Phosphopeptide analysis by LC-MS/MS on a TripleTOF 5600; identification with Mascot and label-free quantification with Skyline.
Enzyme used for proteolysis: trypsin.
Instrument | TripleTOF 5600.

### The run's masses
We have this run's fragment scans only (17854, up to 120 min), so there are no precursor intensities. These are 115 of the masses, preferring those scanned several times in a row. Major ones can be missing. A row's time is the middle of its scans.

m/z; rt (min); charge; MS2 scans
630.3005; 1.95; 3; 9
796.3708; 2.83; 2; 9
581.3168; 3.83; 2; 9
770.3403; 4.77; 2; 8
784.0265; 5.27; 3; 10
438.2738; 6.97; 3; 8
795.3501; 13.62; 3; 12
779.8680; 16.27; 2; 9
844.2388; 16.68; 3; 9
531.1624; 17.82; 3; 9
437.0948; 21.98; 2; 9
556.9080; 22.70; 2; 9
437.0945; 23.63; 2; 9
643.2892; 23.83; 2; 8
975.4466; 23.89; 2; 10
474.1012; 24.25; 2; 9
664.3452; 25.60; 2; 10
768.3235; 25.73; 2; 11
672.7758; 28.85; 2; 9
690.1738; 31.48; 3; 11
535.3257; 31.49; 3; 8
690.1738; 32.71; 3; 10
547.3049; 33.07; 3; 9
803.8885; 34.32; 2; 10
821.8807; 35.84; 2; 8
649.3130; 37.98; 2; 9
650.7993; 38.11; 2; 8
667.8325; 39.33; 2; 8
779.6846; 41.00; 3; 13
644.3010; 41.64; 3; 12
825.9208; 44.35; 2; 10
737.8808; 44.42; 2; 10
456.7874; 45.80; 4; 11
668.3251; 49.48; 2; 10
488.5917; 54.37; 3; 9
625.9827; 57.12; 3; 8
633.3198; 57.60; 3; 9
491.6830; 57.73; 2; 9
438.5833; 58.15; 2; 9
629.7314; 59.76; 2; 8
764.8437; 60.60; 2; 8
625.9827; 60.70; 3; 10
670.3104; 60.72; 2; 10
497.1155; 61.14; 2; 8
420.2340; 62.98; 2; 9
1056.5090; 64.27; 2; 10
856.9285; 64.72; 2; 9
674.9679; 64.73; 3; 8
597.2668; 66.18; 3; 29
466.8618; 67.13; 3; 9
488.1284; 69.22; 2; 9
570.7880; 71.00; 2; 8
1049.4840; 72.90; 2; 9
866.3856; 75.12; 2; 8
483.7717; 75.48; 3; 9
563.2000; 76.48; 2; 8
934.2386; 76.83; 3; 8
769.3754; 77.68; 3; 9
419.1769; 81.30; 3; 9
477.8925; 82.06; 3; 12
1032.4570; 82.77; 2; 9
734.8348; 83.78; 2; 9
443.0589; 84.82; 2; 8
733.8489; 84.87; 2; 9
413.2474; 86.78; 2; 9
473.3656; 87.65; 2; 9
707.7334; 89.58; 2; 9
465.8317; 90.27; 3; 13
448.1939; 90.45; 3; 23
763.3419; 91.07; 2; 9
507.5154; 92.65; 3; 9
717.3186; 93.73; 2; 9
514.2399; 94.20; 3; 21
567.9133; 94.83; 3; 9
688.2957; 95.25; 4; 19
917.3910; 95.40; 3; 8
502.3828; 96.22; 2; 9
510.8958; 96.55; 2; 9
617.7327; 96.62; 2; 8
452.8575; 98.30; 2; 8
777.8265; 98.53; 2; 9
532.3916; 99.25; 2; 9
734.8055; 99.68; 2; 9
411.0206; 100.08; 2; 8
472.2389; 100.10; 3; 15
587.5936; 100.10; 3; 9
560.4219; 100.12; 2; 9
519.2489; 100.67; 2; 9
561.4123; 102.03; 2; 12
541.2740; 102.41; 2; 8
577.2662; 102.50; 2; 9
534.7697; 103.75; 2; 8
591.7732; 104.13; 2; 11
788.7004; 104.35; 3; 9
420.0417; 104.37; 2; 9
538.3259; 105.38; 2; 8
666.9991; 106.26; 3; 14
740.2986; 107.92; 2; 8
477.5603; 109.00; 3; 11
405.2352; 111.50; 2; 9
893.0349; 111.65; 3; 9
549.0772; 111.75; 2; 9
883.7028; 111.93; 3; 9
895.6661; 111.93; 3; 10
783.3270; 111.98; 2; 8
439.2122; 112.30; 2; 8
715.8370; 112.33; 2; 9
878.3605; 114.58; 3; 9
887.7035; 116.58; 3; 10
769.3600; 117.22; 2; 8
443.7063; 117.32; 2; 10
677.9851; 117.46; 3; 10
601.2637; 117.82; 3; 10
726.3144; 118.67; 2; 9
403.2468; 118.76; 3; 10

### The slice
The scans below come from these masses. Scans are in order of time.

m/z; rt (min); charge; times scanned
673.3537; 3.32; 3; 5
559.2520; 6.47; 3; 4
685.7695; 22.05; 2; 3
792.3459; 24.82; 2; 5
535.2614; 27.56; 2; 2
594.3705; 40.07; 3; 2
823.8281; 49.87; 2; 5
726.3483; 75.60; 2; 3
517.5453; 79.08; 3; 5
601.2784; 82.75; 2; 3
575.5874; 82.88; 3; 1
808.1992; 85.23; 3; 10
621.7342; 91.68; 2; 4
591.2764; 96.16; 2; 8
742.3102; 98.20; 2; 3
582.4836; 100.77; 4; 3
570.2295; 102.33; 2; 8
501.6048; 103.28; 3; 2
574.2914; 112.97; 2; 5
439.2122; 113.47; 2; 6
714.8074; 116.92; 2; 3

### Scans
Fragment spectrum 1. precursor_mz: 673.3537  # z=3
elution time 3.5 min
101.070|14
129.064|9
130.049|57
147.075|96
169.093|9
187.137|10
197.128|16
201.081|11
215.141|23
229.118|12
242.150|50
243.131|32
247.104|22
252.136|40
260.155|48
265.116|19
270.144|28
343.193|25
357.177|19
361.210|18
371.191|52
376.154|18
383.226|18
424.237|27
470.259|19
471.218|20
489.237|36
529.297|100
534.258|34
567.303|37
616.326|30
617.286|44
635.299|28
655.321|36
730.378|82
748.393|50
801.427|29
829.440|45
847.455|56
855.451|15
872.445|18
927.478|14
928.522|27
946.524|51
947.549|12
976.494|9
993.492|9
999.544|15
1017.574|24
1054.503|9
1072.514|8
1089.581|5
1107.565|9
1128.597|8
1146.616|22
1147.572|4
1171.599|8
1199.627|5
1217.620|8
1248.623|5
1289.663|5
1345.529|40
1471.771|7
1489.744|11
Top hit: GALEYTIVVAEAANSPATLQ, 99%
Fragment annotation: 147.075 is y(1), 260.155 is y(2), 361.210 is y(3), 529.297 is y(5), 616.326 is y(6), 730.378 is y(7), 872.445 is y(9), 1072.514 is y(11), 1171.599 is y(12), 129.064 is b(2), 242.150 is b(3), 371.191 is b(4), 534.258 is b(5), 635.299 is b(6), 748.393 is b(7), 847.455 is b(8), 946.524 is b(9), 1017.574 is b(10), 1146.616 is b(11), 1217.620 is b(12), 1489.744 is b(15), 130.049 is y(1)-NH3, 243.131 is y(2)-NH3, 343.193 is y(3)-H2O, 1054.503 is y(11)-H2O, 617.286 is b(6)-H2O, 829.440 is b(8)-H2O, 928.522 is b(9)-H2O, 999.544 is b(10)-H2O, 1128.597 is b(11)-H2O, 1199.627 is b(12)-H2O, 1471.771 is b(15)-H2O, 101.070 is a(2), 252.136 is internal-PAT-H2O, 265.116 is internal-YT, 270.144 is internal-PAT, 357.177 is internal-SPAT, 383.226 is internal-PATL

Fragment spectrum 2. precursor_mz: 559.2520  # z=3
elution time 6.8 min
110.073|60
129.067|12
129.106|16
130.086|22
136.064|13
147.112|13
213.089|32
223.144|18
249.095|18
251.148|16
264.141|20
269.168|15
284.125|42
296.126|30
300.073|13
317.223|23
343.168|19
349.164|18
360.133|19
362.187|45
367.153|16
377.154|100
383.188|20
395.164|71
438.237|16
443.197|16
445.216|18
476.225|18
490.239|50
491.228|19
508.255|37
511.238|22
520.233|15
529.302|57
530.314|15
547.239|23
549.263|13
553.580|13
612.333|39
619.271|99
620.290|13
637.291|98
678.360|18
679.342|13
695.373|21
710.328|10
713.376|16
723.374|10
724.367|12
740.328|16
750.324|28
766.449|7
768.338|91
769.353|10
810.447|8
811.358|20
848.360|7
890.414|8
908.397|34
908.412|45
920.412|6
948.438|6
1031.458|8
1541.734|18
Top hit: EQHLEMPTT(ph)PDAVK, 98%
Fragment annotation: 147.112 is y(1), 317.223 is y(3), 529.302 is y(5), 811.358 is y(7), 908.412 is y(8), 520.233 is y(9)²⁺, 395.164 is b(3), 508.255 is b(4), 637.291 is b(5), 768.338 is b(6), 130.086 is y(1)-NH3, 612.333 is y(6)-H3PO4, 713.376 is y(7)-H3PO4, 810.447 is y(8)-H3PO4, 890.414 is y(8)-H2O, 377.154 is b(3)-H2O, 490.239 is b(4)-H2O, 491.228 is b(4)-NH3, 619.271 is b(5)-H2O, 750.324 is b(6)-H2O, 848.360 is b(7)-NH3, 948.438 is b(8)-H2O, 553.580 is p-NH3³⁺, 213.089 is internal-PD, 251.148 is internal-HL, 284.125 is internal-PDA, 511.238 is internal-HLEM, 110.073 is immonium H

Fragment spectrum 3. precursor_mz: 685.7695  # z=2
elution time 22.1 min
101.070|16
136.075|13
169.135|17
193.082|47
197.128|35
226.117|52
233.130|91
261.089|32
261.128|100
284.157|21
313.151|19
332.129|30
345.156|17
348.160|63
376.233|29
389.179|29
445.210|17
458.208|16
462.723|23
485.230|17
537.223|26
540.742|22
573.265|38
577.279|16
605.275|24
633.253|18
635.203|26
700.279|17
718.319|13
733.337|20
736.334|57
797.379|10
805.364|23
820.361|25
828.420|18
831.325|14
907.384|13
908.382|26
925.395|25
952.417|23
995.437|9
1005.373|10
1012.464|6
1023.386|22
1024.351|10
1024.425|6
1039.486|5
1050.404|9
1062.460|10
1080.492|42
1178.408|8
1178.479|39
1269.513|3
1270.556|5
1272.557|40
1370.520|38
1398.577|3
Top hit: M(ox)LSPQYS(ph)FQSS, 99%
Fragment annotation: 193.082 is y(2), 635.203 is y(5), 1023.386 is y(8), 261.128 is b(2), 348.160 is b(3), 445.210 is b(4), 573.265 is b(5), 736.334 is b(6), 1050.404 is b(8), 1178.479 is b(9), 537.223 is y(5)-H3PO4, 925.395 is y(8)-H3PO4, 1005.373 is y(8)-H2O, 197.128 is b(2)-CH4SO, 718.319 is b(6)-H2O, 805.364 is b(7)-H3PO4, 952.417 is b(8)-H3PO4, 1080.492 is b(9)-H3PO4, 233.130 is a(2), 313.151 is internal-SPQ, 101.070 is immonium Q, 136.075 is immonium Y

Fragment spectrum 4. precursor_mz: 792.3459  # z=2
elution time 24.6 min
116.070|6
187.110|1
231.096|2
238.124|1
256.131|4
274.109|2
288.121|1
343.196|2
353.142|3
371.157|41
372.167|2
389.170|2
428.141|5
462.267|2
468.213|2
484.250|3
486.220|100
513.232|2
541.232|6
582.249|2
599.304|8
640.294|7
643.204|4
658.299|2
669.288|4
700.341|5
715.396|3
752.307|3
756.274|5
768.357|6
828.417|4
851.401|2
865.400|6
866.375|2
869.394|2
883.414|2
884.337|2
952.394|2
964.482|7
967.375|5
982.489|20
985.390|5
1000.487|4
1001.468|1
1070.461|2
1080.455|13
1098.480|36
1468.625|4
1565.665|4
Top hit: VSS(ph)SSDLQTIPTGDP, 45% / VSSS(ph)SDLQTIPTGDP, 20% / VSSSS(ph)DLQTIPTGDP, 20% / VS(ph)SSSDLQTIPTGDP, 10%
Fragment annotation (first sequence): 116.070 is y(1), 231.096 is y(2), 288.121 is y(3), 389.170 is y(4), 486.220 is y(5), 599.304 is y(6), 700.341 is y(7), 828.417 is y(8), 187.110 is b(2), 643.204 is b(6), 756.274 is b(7), 884.337 is b(8), 985.390 is b(9), 1098.480 is b(10), 1468.625 is b(14), 371.157 is y(4)-H2O, 468.213 is y(5)-H2O, 256.131 is b(3)-H3PO4, 658.299 is b(7)-H3PO4, 967.375 is b(9)-H2O, 1000.487 is b(10)-H3PO4, 1080.455 is b(10)-H2O, 343.196 is internal-LQT

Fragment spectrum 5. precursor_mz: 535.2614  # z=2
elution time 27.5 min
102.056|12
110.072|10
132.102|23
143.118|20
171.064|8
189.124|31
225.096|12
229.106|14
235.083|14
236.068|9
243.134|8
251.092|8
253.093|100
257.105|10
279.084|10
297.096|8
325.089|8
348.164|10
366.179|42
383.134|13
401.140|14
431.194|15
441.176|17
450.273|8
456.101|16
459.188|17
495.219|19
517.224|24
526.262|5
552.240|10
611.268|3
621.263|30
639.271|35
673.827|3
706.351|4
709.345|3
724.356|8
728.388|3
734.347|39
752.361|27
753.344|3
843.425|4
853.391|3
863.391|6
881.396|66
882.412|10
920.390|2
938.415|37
Top hit: DHIEGSLEGL, 99%
Fragment annotation: 132.102 is y(1), 189.124 is y(2), 253.093 is b(2), 366.179 is b(3), 495.219 is b(4), 552.240 is b(5), 639.271 is b(6), 752.361 is b(7), 881.396 is b(8), 938.415 is b(9), 235.083 is b(2)-H2O, 348.164 is b(3)-H2O, 621.263 is b(6)-H2O, 734.347 is b(7)-H2O, 863.391 is b(8)-H2O, 225.096 is a(2), 724.356 is a(7), 526.262 is p-H2O²⁺, 243.134 is internal-IE, 102.056 is immonium E, 110.072 is immonium H

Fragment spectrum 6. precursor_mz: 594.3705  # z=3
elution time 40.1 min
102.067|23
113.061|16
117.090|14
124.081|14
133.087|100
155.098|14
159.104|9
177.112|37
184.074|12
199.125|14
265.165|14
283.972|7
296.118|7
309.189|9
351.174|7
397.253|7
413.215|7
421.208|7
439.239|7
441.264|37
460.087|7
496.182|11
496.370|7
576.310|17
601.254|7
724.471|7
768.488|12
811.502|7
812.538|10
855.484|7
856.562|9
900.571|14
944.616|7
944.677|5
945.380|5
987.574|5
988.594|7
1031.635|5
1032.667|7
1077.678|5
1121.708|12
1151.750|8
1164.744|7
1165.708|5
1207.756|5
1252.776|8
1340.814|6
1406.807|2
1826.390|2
Top hit: no reliable match

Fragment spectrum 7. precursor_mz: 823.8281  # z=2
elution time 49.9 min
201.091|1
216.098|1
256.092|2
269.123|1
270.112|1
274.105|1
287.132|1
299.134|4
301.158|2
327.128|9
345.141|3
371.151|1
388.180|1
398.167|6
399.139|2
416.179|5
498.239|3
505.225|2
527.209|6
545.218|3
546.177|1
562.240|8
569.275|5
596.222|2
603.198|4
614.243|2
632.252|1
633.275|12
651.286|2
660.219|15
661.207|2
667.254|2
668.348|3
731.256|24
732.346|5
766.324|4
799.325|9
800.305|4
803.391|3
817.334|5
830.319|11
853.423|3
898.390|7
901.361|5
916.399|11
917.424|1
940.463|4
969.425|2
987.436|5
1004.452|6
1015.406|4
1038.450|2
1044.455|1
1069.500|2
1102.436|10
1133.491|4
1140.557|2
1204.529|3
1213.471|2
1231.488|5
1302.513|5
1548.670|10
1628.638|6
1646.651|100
Top hit: ESGAAESNAVAGGM(ox)GS(ph)R, 99%
Fragment annotation: 399.139 is y(3), 546.177 is y(4), 603.198 is y(5), 660.219 is y(6), 731.256 is y(7), 830.319 is y(8), 901.361 is y(9), 1015.406 is y(10), 1102.436 is y(11), 1231.488 is y(12), 1302.513 is y(13), 274.105 is b(3), 345.141 is b(4), 416.179 is b(5), 545.218 is b(6), 632.252 is b(7), 817.334 is b(9), 916.399 is b(10), 987.436 is b(11), 1044.455 is b(12), 301.158 is y(3)-H3PO4, 505.225 is y(5)-H3PO4, 562.240 is y(6)-H3PO4, 596.222 is y(6)-CH4SO, 633.275 is y(7)-H3PO4, 667.254 is y(7)-CH4SO, 732.346 is y(8)-H3PO4, 766.324 is y(8)-CH4SO, 803.391 is y(9)-H3PO4, 917.424 is y(10)-H3PO4, 1004.452 is y(11)-H3PO4, 1133.491 is y(12)-H3PO4, 1213.471 is y(12)-H2O, 1204.529 is y(13)-H3PO4, 256.092 is b(3)-H2O, 327.128 is b(4)-H2O, 398.167 is b(5)-H2O, 527.209 is b(6)-H2O, 614.243 is b(7)-H2O, 799.325 is b(9)-H2O, 800.305 is b(9)-NH3, 898.390 is b(10)-H2O, 969.425 is b(11)-H2O, 388.180 is a(5), 1646.651 is p, 216.098 is internal-SGA

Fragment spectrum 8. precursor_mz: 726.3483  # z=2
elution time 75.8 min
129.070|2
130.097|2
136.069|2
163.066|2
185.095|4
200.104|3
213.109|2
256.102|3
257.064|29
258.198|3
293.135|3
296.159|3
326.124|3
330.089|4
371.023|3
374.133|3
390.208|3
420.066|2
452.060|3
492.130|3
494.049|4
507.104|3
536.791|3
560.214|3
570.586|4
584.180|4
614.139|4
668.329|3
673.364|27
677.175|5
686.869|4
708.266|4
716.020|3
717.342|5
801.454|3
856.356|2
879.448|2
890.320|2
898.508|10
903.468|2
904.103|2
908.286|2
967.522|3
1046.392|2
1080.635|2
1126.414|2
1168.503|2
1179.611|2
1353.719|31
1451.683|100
Top hit: GSELS(ph)PKPSVTNR, 90% / GS(ph)ELSPKPSVTNR, 5%
Fragment annotation (first sequence): 390.208 is y(3), 673.364 is y(6), 801.454 is y(7), 898.508 is y(8), 967.522 is y(9)-H3PO4, 1080.635 is y(10)-H3PO4, 1179.611 is b(12)-H3PO4, 717.342 is p-H2O²⁺, 1451.683 is p

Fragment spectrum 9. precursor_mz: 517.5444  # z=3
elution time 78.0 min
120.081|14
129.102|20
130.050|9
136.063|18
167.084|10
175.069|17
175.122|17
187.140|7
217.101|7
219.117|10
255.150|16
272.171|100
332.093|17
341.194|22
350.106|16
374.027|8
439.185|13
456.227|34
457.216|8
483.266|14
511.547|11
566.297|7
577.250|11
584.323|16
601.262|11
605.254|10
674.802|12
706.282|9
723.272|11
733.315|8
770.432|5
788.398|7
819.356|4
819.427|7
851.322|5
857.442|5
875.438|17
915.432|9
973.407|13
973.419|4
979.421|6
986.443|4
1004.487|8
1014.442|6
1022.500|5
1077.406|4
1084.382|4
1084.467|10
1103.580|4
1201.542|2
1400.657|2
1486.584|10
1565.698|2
Top hit: DSM(ox)VESGFKDS(ph)PR, 99%
Fragment annotation: 175.122 is y(1), 272.171 is y(2), 973.419 is y(8), 1201.542 is y(10), 601.262 is y(10)²⁺, 674.802 is y(11)²⁺, 350.106 is b(3), 255.150 is y(2)-NH3, 341.194 is y(3)-H3PO4, 456.227 is y(4)-H3PO4, 584.323 is y(5)-H3PO4, 788.398 is y(7)-H3PO4, 875.438 is y(8)-H3PO4, 1004.487 is y(9)-H3PO4, 1084.467 is y(9)-H2O, 1103.580 is y(10)-H3PO4, 332.093 is b(3)-H2O, 851.322 is b(8)-H2O, 979.421 is b(9)-H2O, 175.069 is a(2), 511.547 is p-H2O³⁺, 120.081 is immonium F

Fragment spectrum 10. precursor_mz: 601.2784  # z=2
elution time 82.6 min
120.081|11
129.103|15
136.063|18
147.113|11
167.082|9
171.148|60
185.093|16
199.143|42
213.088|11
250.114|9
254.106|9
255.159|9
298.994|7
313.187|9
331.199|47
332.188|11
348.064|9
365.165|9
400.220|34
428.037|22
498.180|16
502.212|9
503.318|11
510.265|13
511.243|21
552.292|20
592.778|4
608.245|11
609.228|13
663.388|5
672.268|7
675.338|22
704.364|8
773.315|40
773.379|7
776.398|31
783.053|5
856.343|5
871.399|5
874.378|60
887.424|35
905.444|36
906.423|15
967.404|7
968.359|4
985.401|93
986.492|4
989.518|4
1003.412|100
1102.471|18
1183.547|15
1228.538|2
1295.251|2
Top hit: VVETFQS(ph)PSK, 95%
Fragment annotation: 147.113 is y(1), 331.199 is y(3), 773.315 is y(6), 874.378 is y(7), 1003.412 is y(8), 502.212 is y(8)²⁺, 1102.471 is y(9), 199.143 is b(2), 704.364 is b(6), 129.103 is y(1)-H2O, 313.187 is y(3)-H2O, 400.220 is y(4)-H3PO4, 608.245 is y(5)-H2O, 609.228 is y(5)-NH3, 675.338 is y(6)-H3PO4, 776.398 is y(7)-H3PO4, 856.343 is y(7)-H2O, 905.444 is y(8)-H3PO4, 985.401 is y(8)-H2O, 773.379 is b(7)-H3PO4, 171.148 is a(2), 552.292 is p-H3PO4²⁺, 167.082 is internal-PS-H2O, 185.093 is internal-PS, 120.081 is immonium F

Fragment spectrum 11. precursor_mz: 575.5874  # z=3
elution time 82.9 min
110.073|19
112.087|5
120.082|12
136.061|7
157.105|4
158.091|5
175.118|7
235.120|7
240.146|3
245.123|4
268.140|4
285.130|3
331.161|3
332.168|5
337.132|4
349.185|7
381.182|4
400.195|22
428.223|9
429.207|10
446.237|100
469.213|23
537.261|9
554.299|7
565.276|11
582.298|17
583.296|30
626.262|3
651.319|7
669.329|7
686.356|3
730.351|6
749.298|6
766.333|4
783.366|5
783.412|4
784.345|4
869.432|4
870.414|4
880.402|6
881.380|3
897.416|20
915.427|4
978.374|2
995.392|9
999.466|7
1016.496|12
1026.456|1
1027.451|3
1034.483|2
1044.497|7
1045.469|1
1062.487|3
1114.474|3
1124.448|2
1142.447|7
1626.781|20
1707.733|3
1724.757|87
Top hit: RQDS(ph)LSNNFHPSSR, 98%
Fragment annotation: 175.118 is y(1), 349.185 is y(3), 446.237 is y(4), 583.296 is y(5), 730.351 is y(6), 1045.469 is y(9), 400.195 is b(3), 995.392 is b(8), 1142.447 is b(9), 158.091 is y(1)-NH3, 245.123 is y(2)-NH3, 428.223 is y(4)-H2O, 429.207 is y(4)-NH3, 565.276 is y(5)-H2O, 1027.451 is y(9)-H2O, 268.140 is b(2)-NH3, 469.213 is b(4)-H3PO4, 582.298 is b(5)-H3PO4, 669.329 is b(6)-H3PO4, 749.298 is b(6)-H2O, 783.366 is b(7)-H3PO4, 897.416 is b(8)-H3PO4, 978.374 is b(8)-NH3, 1044.497 is b(9)-H3PO4, 1124.448 is b(9)-H2O, 1724.757 is p, 235.120 is internal-HP, 110.073 is immonium H, 112.087 is immonium R-NH3, 120.082 is immonium F

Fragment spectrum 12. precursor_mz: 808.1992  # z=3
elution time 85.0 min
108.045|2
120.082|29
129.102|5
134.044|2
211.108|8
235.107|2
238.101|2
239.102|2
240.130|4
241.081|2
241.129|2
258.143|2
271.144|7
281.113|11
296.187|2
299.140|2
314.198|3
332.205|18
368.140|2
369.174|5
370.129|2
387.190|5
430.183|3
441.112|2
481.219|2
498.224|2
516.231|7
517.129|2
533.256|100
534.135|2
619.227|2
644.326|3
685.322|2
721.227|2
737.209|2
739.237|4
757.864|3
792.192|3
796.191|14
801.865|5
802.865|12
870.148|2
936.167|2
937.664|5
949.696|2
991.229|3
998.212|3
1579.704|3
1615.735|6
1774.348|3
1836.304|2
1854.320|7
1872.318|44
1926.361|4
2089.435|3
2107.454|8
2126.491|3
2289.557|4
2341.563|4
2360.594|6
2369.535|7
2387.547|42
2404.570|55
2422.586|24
Top hit: no reliable match

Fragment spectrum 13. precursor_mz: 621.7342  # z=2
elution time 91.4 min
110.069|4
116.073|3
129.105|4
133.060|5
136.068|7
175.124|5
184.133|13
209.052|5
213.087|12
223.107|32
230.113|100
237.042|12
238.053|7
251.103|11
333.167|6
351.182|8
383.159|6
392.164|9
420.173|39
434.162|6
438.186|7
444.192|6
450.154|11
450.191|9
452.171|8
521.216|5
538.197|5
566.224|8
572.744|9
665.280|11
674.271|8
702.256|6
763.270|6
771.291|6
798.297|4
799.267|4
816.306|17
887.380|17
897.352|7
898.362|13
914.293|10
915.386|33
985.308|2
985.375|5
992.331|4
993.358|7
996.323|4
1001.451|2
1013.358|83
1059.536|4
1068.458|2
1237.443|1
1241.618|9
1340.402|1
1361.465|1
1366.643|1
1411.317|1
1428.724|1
Top hit: SYS(ph)NMHNVPN, 98%
Fragment annotation: 133.060 is y(1), 230.113 is y(2), 251.103 is b(2), 914.293 is b(7), 1013.358 is b(8), 213.087 is y(2)-NH3, 434.162 is b(4)-H3PO4, 702.256 is b(6)-H3PO4, 816.306 is b(7)-H3PO4, 915.386 is b(8)-H3PO4, 996.323 is b(8)-NH3, 223.107 is a(2), 572.744 is p-H3PO4²⁺, 110.069 is immonium H

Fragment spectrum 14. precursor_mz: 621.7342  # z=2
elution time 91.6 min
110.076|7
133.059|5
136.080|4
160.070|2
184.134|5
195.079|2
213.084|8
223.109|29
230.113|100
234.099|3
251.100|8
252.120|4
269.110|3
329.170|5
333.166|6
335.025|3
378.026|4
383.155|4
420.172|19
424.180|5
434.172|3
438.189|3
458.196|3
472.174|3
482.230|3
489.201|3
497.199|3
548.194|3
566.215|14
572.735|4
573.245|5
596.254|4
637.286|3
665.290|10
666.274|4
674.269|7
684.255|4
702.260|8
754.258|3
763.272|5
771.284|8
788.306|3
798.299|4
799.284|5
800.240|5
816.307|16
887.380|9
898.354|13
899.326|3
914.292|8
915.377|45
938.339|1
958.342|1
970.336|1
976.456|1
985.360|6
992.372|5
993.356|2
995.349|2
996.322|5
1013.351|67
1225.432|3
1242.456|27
The same precursor as scan 13 and at about the same time. Recurring here: scan 13's b(2), b(7), b(8), y(1) and y(2).
Top hit: SYS(ph)NMHNVPN, 98%
Fragment annotation: 133.059 is y(1), 230.113 is y(2), 992.372 is y(8), 251.100 is b(2), 800.240 is b(6), 914.292 is b(7), 1013.351 is b(8), 213.084 is y(2)-NH3, 434.172 is b(4)-H3PO4, 702.260 is b(6)-H3PO4, 816.307 is b(7)-H3PO4, 915.377 is b(8)-H3PO4, 995.349 is b(8)-H2O, 996.322 is b(8)-NH3, 458.196 is b(8)-H3PO4²⁺, 223.109 is a(2), 985.360 is a(8), 572.735 is p-H3PO4²⁺, 1242.456 is p

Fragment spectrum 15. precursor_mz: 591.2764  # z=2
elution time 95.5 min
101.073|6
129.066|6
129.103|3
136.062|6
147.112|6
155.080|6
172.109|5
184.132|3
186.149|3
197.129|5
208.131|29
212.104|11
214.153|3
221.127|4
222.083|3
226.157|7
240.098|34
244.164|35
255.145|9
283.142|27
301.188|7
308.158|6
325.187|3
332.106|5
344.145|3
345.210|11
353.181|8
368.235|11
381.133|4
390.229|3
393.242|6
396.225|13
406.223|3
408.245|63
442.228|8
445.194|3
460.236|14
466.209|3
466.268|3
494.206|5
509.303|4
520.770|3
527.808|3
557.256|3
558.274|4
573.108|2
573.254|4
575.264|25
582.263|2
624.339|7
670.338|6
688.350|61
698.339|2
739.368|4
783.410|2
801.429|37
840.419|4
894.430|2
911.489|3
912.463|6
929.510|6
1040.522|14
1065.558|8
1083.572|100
Top hit: AT(ph)QIIDDTPK, 99%
Fragment annotation: 147.112 is y(1), 244.164 is y(2), 345.210 is y(3), 460.236 is y(4), 575.264 is y(5), 688.350 is y(6), 801.429 is y(7), 494.206 is b(4), 129.103 is y(1)-H2O, 442.228 is y(4)-H2O, 557.256 is y(5)-H2O, 670.338 is y(6)-H2O, 783.410 is y(7)-H2O, 911.489 is y(8)-H2O, 912.463 is y(8)-NH3, 155.080 is b(2)-H3PO4, 283.142 is b(3)-H3PO4, 396.225 is b(4)-H3PO4, 509.303 is b(5)-H3PO4, 624.339 is b(6)-H3PO4, 739.368 is b(7)-H3PO4, 840.419 is b(8)-H3PO4, 582.263 is p-H2O²⁺, 332.106 is internal-DDT, 344.145 is internal-IDD

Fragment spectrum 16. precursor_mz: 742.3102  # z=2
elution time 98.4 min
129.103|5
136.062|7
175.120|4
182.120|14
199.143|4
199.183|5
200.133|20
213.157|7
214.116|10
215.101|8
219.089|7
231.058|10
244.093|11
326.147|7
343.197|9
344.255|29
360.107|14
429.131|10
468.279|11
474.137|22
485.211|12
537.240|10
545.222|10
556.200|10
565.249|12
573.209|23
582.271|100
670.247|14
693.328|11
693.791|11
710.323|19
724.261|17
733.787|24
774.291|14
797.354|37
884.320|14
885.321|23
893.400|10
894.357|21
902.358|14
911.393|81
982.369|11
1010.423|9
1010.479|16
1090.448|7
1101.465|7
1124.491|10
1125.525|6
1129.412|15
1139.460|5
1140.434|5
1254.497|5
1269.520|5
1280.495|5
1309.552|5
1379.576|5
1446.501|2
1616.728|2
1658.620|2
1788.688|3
Top hit: DDENVNSQPFM(diox)R, 85%
Fragment annotation: 175.120 is y(1), 485.211 is y(3), 582.271 is y(4), 710.323 is y(5), 797.354 is y(6), 911.393 is y(7), 1010.479 is y(8), 1124.491 is y(9), 231.058 is b(2), 360.107 is b(3), 474.137 is b(4), 573.209 is b(5), 774.291 is b(7), 902.358 is b(8), 565.249 is y(4)-NH3, 893.400 is y(7)-H2O, 894.357 is y(7)-NH3, 884.320 is b(8)-H2O, 885.321 is b(8)-NH3, 982.369 is b(9)-NH3, 1129.412 is b(10)-NH3, 733.787 is p-NH3²⁺, 214.116 is internal-NV

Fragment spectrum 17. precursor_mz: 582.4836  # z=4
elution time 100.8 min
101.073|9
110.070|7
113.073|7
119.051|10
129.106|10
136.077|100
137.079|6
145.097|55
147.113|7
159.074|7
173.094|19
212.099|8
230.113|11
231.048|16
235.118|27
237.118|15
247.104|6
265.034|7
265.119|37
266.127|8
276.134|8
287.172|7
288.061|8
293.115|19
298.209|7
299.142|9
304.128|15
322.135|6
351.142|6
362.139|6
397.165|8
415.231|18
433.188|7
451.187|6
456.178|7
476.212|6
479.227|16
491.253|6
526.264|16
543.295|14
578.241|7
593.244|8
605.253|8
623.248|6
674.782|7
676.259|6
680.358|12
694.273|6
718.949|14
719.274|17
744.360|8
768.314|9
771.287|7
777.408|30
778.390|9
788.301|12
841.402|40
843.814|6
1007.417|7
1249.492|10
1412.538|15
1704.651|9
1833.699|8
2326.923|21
Top hit: TAGTYEYYC(gsh)EPHQGAGM(ox)K, 85%
Fragment annotation: 147.113 is y(1), 479.227 is y(5), 744.360 is y(7), 841.402 is y(8), 771.287 is y(11)²⁺, 1704.651 is y(12), 1833.699 is y(13), 718.949 is y(16)³⁺, 173.094 is b(2), 230.113 is b(3), 287.172 is y(3)-CH4SO, 415.231 is y(5)-CH4SO, 777.408 is y(8)-CH4SO, 843.814 is y(12)-H2O²⁺, 476.212 is b(5)-H2O, 605.253 is b(6)-H2O, 768.314 is b(7)-H2O, 145.097 is a(2), 2326.923 is p, 451.187 is internal-GTYE, 456.178 is internal-YEY, 110.070 is immonium H, 136.077 is immonium Y, 137.079 is immonium Y isotope

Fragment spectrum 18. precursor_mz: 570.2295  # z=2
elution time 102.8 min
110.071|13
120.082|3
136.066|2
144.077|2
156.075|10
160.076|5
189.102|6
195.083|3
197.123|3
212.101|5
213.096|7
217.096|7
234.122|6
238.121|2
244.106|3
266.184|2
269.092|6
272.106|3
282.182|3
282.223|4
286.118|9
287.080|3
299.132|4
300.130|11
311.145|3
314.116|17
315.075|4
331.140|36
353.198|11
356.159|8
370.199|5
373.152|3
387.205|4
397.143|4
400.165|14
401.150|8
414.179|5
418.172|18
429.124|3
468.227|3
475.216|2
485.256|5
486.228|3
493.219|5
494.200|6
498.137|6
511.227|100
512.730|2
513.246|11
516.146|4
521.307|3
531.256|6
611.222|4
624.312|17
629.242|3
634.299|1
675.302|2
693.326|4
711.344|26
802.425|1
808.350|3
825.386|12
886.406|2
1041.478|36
Top hit: S(ph)FNSRSSM(ox)K, 85%
Fragment annotation: 624.312 is y(5), 711.344 is y(6), 825.386 is y(7), 315.075 is b(2), 516.146 is b(4), 693.326 is y(6)-H2O, 808.350 is y(7)-NH3, 217.096 is b(2)-H3PO4, 331.140 is b(3)-H3PO4, 418.172 is b(4)-H3PO4, 498.137 is b(4)-H2O, 287.080 is a(2), 120.082 is immonium F

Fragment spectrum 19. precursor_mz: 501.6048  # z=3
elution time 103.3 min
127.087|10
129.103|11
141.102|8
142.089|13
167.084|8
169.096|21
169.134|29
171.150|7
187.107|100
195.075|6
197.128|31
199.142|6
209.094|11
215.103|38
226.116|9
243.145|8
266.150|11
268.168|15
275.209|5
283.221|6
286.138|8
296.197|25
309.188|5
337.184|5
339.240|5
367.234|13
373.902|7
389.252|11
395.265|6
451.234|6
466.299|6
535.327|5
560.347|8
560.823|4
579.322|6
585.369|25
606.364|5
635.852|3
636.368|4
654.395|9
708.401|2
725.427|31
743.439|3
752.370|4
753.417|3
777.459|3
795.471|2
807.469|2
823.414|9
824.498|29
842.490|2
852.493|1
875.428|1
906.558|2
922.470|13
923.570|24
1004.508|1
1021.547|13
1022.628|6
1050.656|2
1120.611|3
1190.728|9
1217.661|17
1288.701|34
Top hit: DVAPVVVAS(ph)PVNKK, 99%
Fragment annotation: 275.209 is y(2), 389.252 is y(3), 585.369 is y(5), 752.370 is y(6), 823.414 is y(7), 922.470 is y(8), 1021.547 is y(9), 1120.611 is y(10), 1217.661 is y(11), 1288.701 is y(12), 215.103 is b(2), 286.138 is b(3), 129.103 is y(1)-H2O, 654.395 is y(6)-H3PO4, 725.427 is y(7)-H3PO4, 824.498 is y(8)-H3PO4, 923.570 is y(9)-H3PO4, 1004.508 is y(9)-NH3, 1022.628 is y(10)-H3PO4, 560.347 is y(11)-H3PO4²⁺, 1190.728 is y(12)-H3PO4, 635.852 is y(12)-H2O²⁺, 187.107 is a(2), 141.102 is internal-AP-CO, 169.096 is internal-AP, 169.134 is internal-PV-CO, 171.150 is internal-VV-CO, 197.128 is internal-PV, 199.142 is internal-VV, 243.145 is internal-NK, 268.168 is internal-VAP, 296.197 is internal-PVV, 367.234 is internal-VAPV, 395.265 is internal-PVVV, 466.299 is internal-PVVVA

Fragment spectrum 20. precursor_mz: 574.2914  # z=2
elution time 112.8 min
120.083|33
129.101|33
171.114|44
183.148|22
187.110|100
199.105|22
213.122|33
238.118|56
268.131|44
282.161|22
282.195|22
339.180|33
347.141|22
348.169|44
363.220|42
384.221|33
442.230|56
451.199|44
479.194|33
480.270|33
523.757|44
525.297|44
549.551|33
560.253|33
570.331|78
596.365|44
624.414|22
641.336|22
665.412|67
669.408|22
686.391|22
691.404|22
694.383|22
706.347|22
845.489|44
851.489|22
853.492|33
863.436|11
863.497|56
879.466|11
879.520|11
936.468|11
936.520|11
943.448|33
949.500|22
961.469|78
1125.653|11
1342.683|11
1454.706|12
Top hit: TPS(ph)LVKPSAPA, 90% / T(ph)PSLVKPSAPA, 10%
Fragment annotation (first sequence): 187.110 is y(2), 442.230 is y(5), 570.331 is y(6), 199.105 is b(2), 479.194 is b(4), 706.347 is b(6), 961.469 is b(9), 851.489 is y(9)-H3PO4, 268.131 is b(3)-H3PO4, 560.253 is b(5)-H2O, 863.497 is b(9)-H3PO4, 943.448 is b(9)-H2O, 171.114 is a(2), 451.199 is a(4), 525.297 is p-H3PO4²⁺

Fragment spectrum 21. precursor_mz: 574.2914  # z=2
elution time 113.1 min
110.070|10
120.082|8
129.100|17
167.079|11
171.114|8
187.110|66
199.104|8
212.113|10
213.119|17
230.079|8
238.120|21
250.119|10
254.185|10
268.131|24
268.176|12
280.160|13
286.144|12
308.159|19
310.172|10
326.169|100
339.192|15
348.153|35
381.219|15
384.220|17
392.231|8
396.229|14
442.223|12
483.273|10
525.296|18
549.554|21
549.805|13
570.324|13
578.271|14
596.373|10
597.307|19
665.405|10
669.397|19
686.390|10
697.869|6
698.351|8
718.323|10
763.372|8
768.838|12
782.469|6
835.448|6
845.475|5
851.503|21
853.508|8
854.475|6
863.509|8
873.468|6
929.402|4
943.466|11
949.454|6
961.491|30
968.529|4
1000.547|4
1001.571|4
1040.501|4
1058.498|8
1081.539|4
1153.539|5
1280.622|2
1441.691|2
Same precursor as scan 20 and at about the same time. Shared peaks include scan 20's b(9), y(2), y(5) and y(6).
Top hit: TPS(ph)LVKPSAPA, 90% / T(ph)PSLVKPSAPA, 5%
Fragment annotation (first sequence): 187.110 is y(2), 442.223 is y(5), 570.324 is y(6), 669.397 is y(7), 782.469 is y(8), 961.491 is b(9), 851.503 is y(9)-H3PO4, 268.131 is b(3)-H3PO4, 381.219 is b(4)-H3PO4, 863.509 is b(9)-H3PO4, 943.466 is b(9)-H2O, 1040.501 is b(10)-H2O, 171.114 is a(2), 525.296 is p-H3PO4²⁺

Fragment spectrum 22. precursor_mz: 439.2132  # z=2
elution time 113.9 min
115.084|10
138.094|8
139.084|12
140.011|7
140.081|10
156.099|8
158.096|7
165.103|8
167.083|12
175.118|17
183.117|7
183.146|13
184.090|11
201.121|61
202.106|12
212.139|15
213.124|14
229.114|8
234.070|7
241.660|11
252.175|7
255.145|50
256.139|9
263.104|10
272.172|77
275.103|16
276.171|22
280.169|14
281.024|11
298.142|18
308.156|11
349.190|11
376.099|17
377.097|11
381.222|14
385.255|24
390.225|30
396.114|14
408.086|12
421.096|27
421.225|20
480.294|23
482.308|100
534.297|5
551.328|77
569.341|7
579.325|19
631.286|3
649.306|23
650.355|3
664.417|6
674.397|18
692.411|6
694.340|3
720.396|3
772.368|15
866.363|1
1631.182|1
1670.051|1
Top hit: DLS(ph)PLPR, 99%
Fragment annotation: 175.118 is y(1), 272.172 is y(2), 385.255 is y(3), 482.308 is y(4), 241.660 is y(4)²⁺, 649.306 is y(5), 229.114 is b(2), 396.114 is b(3), 255.145 is y(2)-NH3, 551.328 is y(5)-H3PO4, 631.286 is y(5)-H2O, 276.171 is y(5)-H3PO4²⁺, 664.417 is y(6)-H3PO4, 298.142 is b(3)-H3PO4, 201.121 is a(2), 390.225 is p-H3PO4²⁺

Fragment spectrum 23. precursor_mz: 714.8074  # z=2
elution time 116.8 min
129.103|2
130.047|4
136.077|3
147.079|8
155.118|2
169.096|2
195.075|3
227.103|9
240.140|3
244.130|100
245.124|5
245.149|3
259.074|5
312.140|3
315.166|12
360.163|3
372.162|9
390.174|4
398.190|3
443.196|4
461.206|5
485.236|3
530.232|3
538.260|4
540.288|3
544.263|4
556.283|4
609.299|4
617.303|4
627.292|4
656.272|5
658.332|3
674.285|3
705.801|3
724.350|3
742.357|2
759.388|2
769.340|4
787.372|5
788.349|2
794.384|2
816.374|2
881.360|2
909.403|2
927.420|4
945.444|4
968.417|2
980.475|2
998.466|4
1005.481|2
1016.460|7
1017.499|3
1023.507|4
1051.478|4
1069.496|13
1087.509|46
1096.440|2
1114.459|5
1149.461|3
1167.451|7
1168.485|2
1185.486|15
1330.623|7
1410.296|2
Top hit: EM(ox)LASGS(ph)IGTAAPQ, 60% / EM(ox)LAS(ph)GSIGTAAPQ, 20% / EM(ox)LASGSIGT(ph)AAPQ, 15%
Fragment annotation (first sequence): 147.079 is y(1), 244.130 is y(2), 315.166 is y(3), 544.263 is y(6), 881.360 is y(9), 968.417 is y(10), 390.174 is b(3), 461.206 is b(4), 1114.459 is b(11), 1185.486 is b(12), 227.103 is y(2)-NH3, 259.074 is b(2)-H2O, 372.162 is b(3)-H2O, 443.196 is b(4)-H2O, 530.232 is b(5)-H2O, 674.285 is b(7)-H3PO4, 787.372 is b(8)-H3PO4, 945.444 is b(10)-H3PO4, 1016.460 is b(11)-H3PO4, 1096.440 is b(11)-H2O, 1087.509 is b(12)-H3PO4, 705.801 is p-H2O²⁺, 169.096 is internal-AP

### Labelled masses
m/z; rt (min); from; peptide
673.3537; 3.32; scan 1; GALEYTIVVAEAANSPATLQ
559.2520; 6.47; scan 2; EQHLEMPTT(ph)PDAVK
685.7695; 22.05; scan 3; M(ox)LSPQYS(ph)FQSS
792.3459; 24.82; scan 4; VSS(ph)SSDLQTIPTGDP (site uncertain)
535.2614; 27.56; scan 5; DHIEGSLEGL
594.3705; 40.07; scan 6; unknown
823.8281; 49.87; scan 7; ESGAAESNAVAGGM(ox)GS(ph)R
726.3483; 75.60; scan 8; GSELS(ph)PKPSVTNR (site uncertain)
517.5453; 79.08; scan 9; DSM(ox)VESGFKDS(ph)PR
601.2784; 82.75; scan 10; VVETFQS(ph)PSK
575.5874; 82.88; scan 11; RQDS(ph)LSNNFHPSSR
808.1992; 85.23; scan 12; unknown
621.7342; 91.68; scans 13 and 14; SYS(ph)NMHNVPN
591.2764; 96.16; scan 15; AT(ph)QIIDDTPK
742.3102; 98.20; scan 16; DDENVNSQPFM(diox)R
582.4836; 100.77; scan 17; TAGTYEYYC(gsh)EPHQGAGM(ox)K
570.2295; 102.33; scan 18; S(ph)FNSRSSM(ox)K
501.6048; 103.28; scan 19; DVAPVVVAS(ph)PVNKK
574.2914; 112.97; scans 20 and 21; TPS(ph)LVKPSAPA (site uncertain)
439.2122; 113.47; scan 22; DLS(ph)PLPR
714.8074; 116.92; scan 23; EM(ox)LASGS(ph)IGTAAPQ (site uncertain)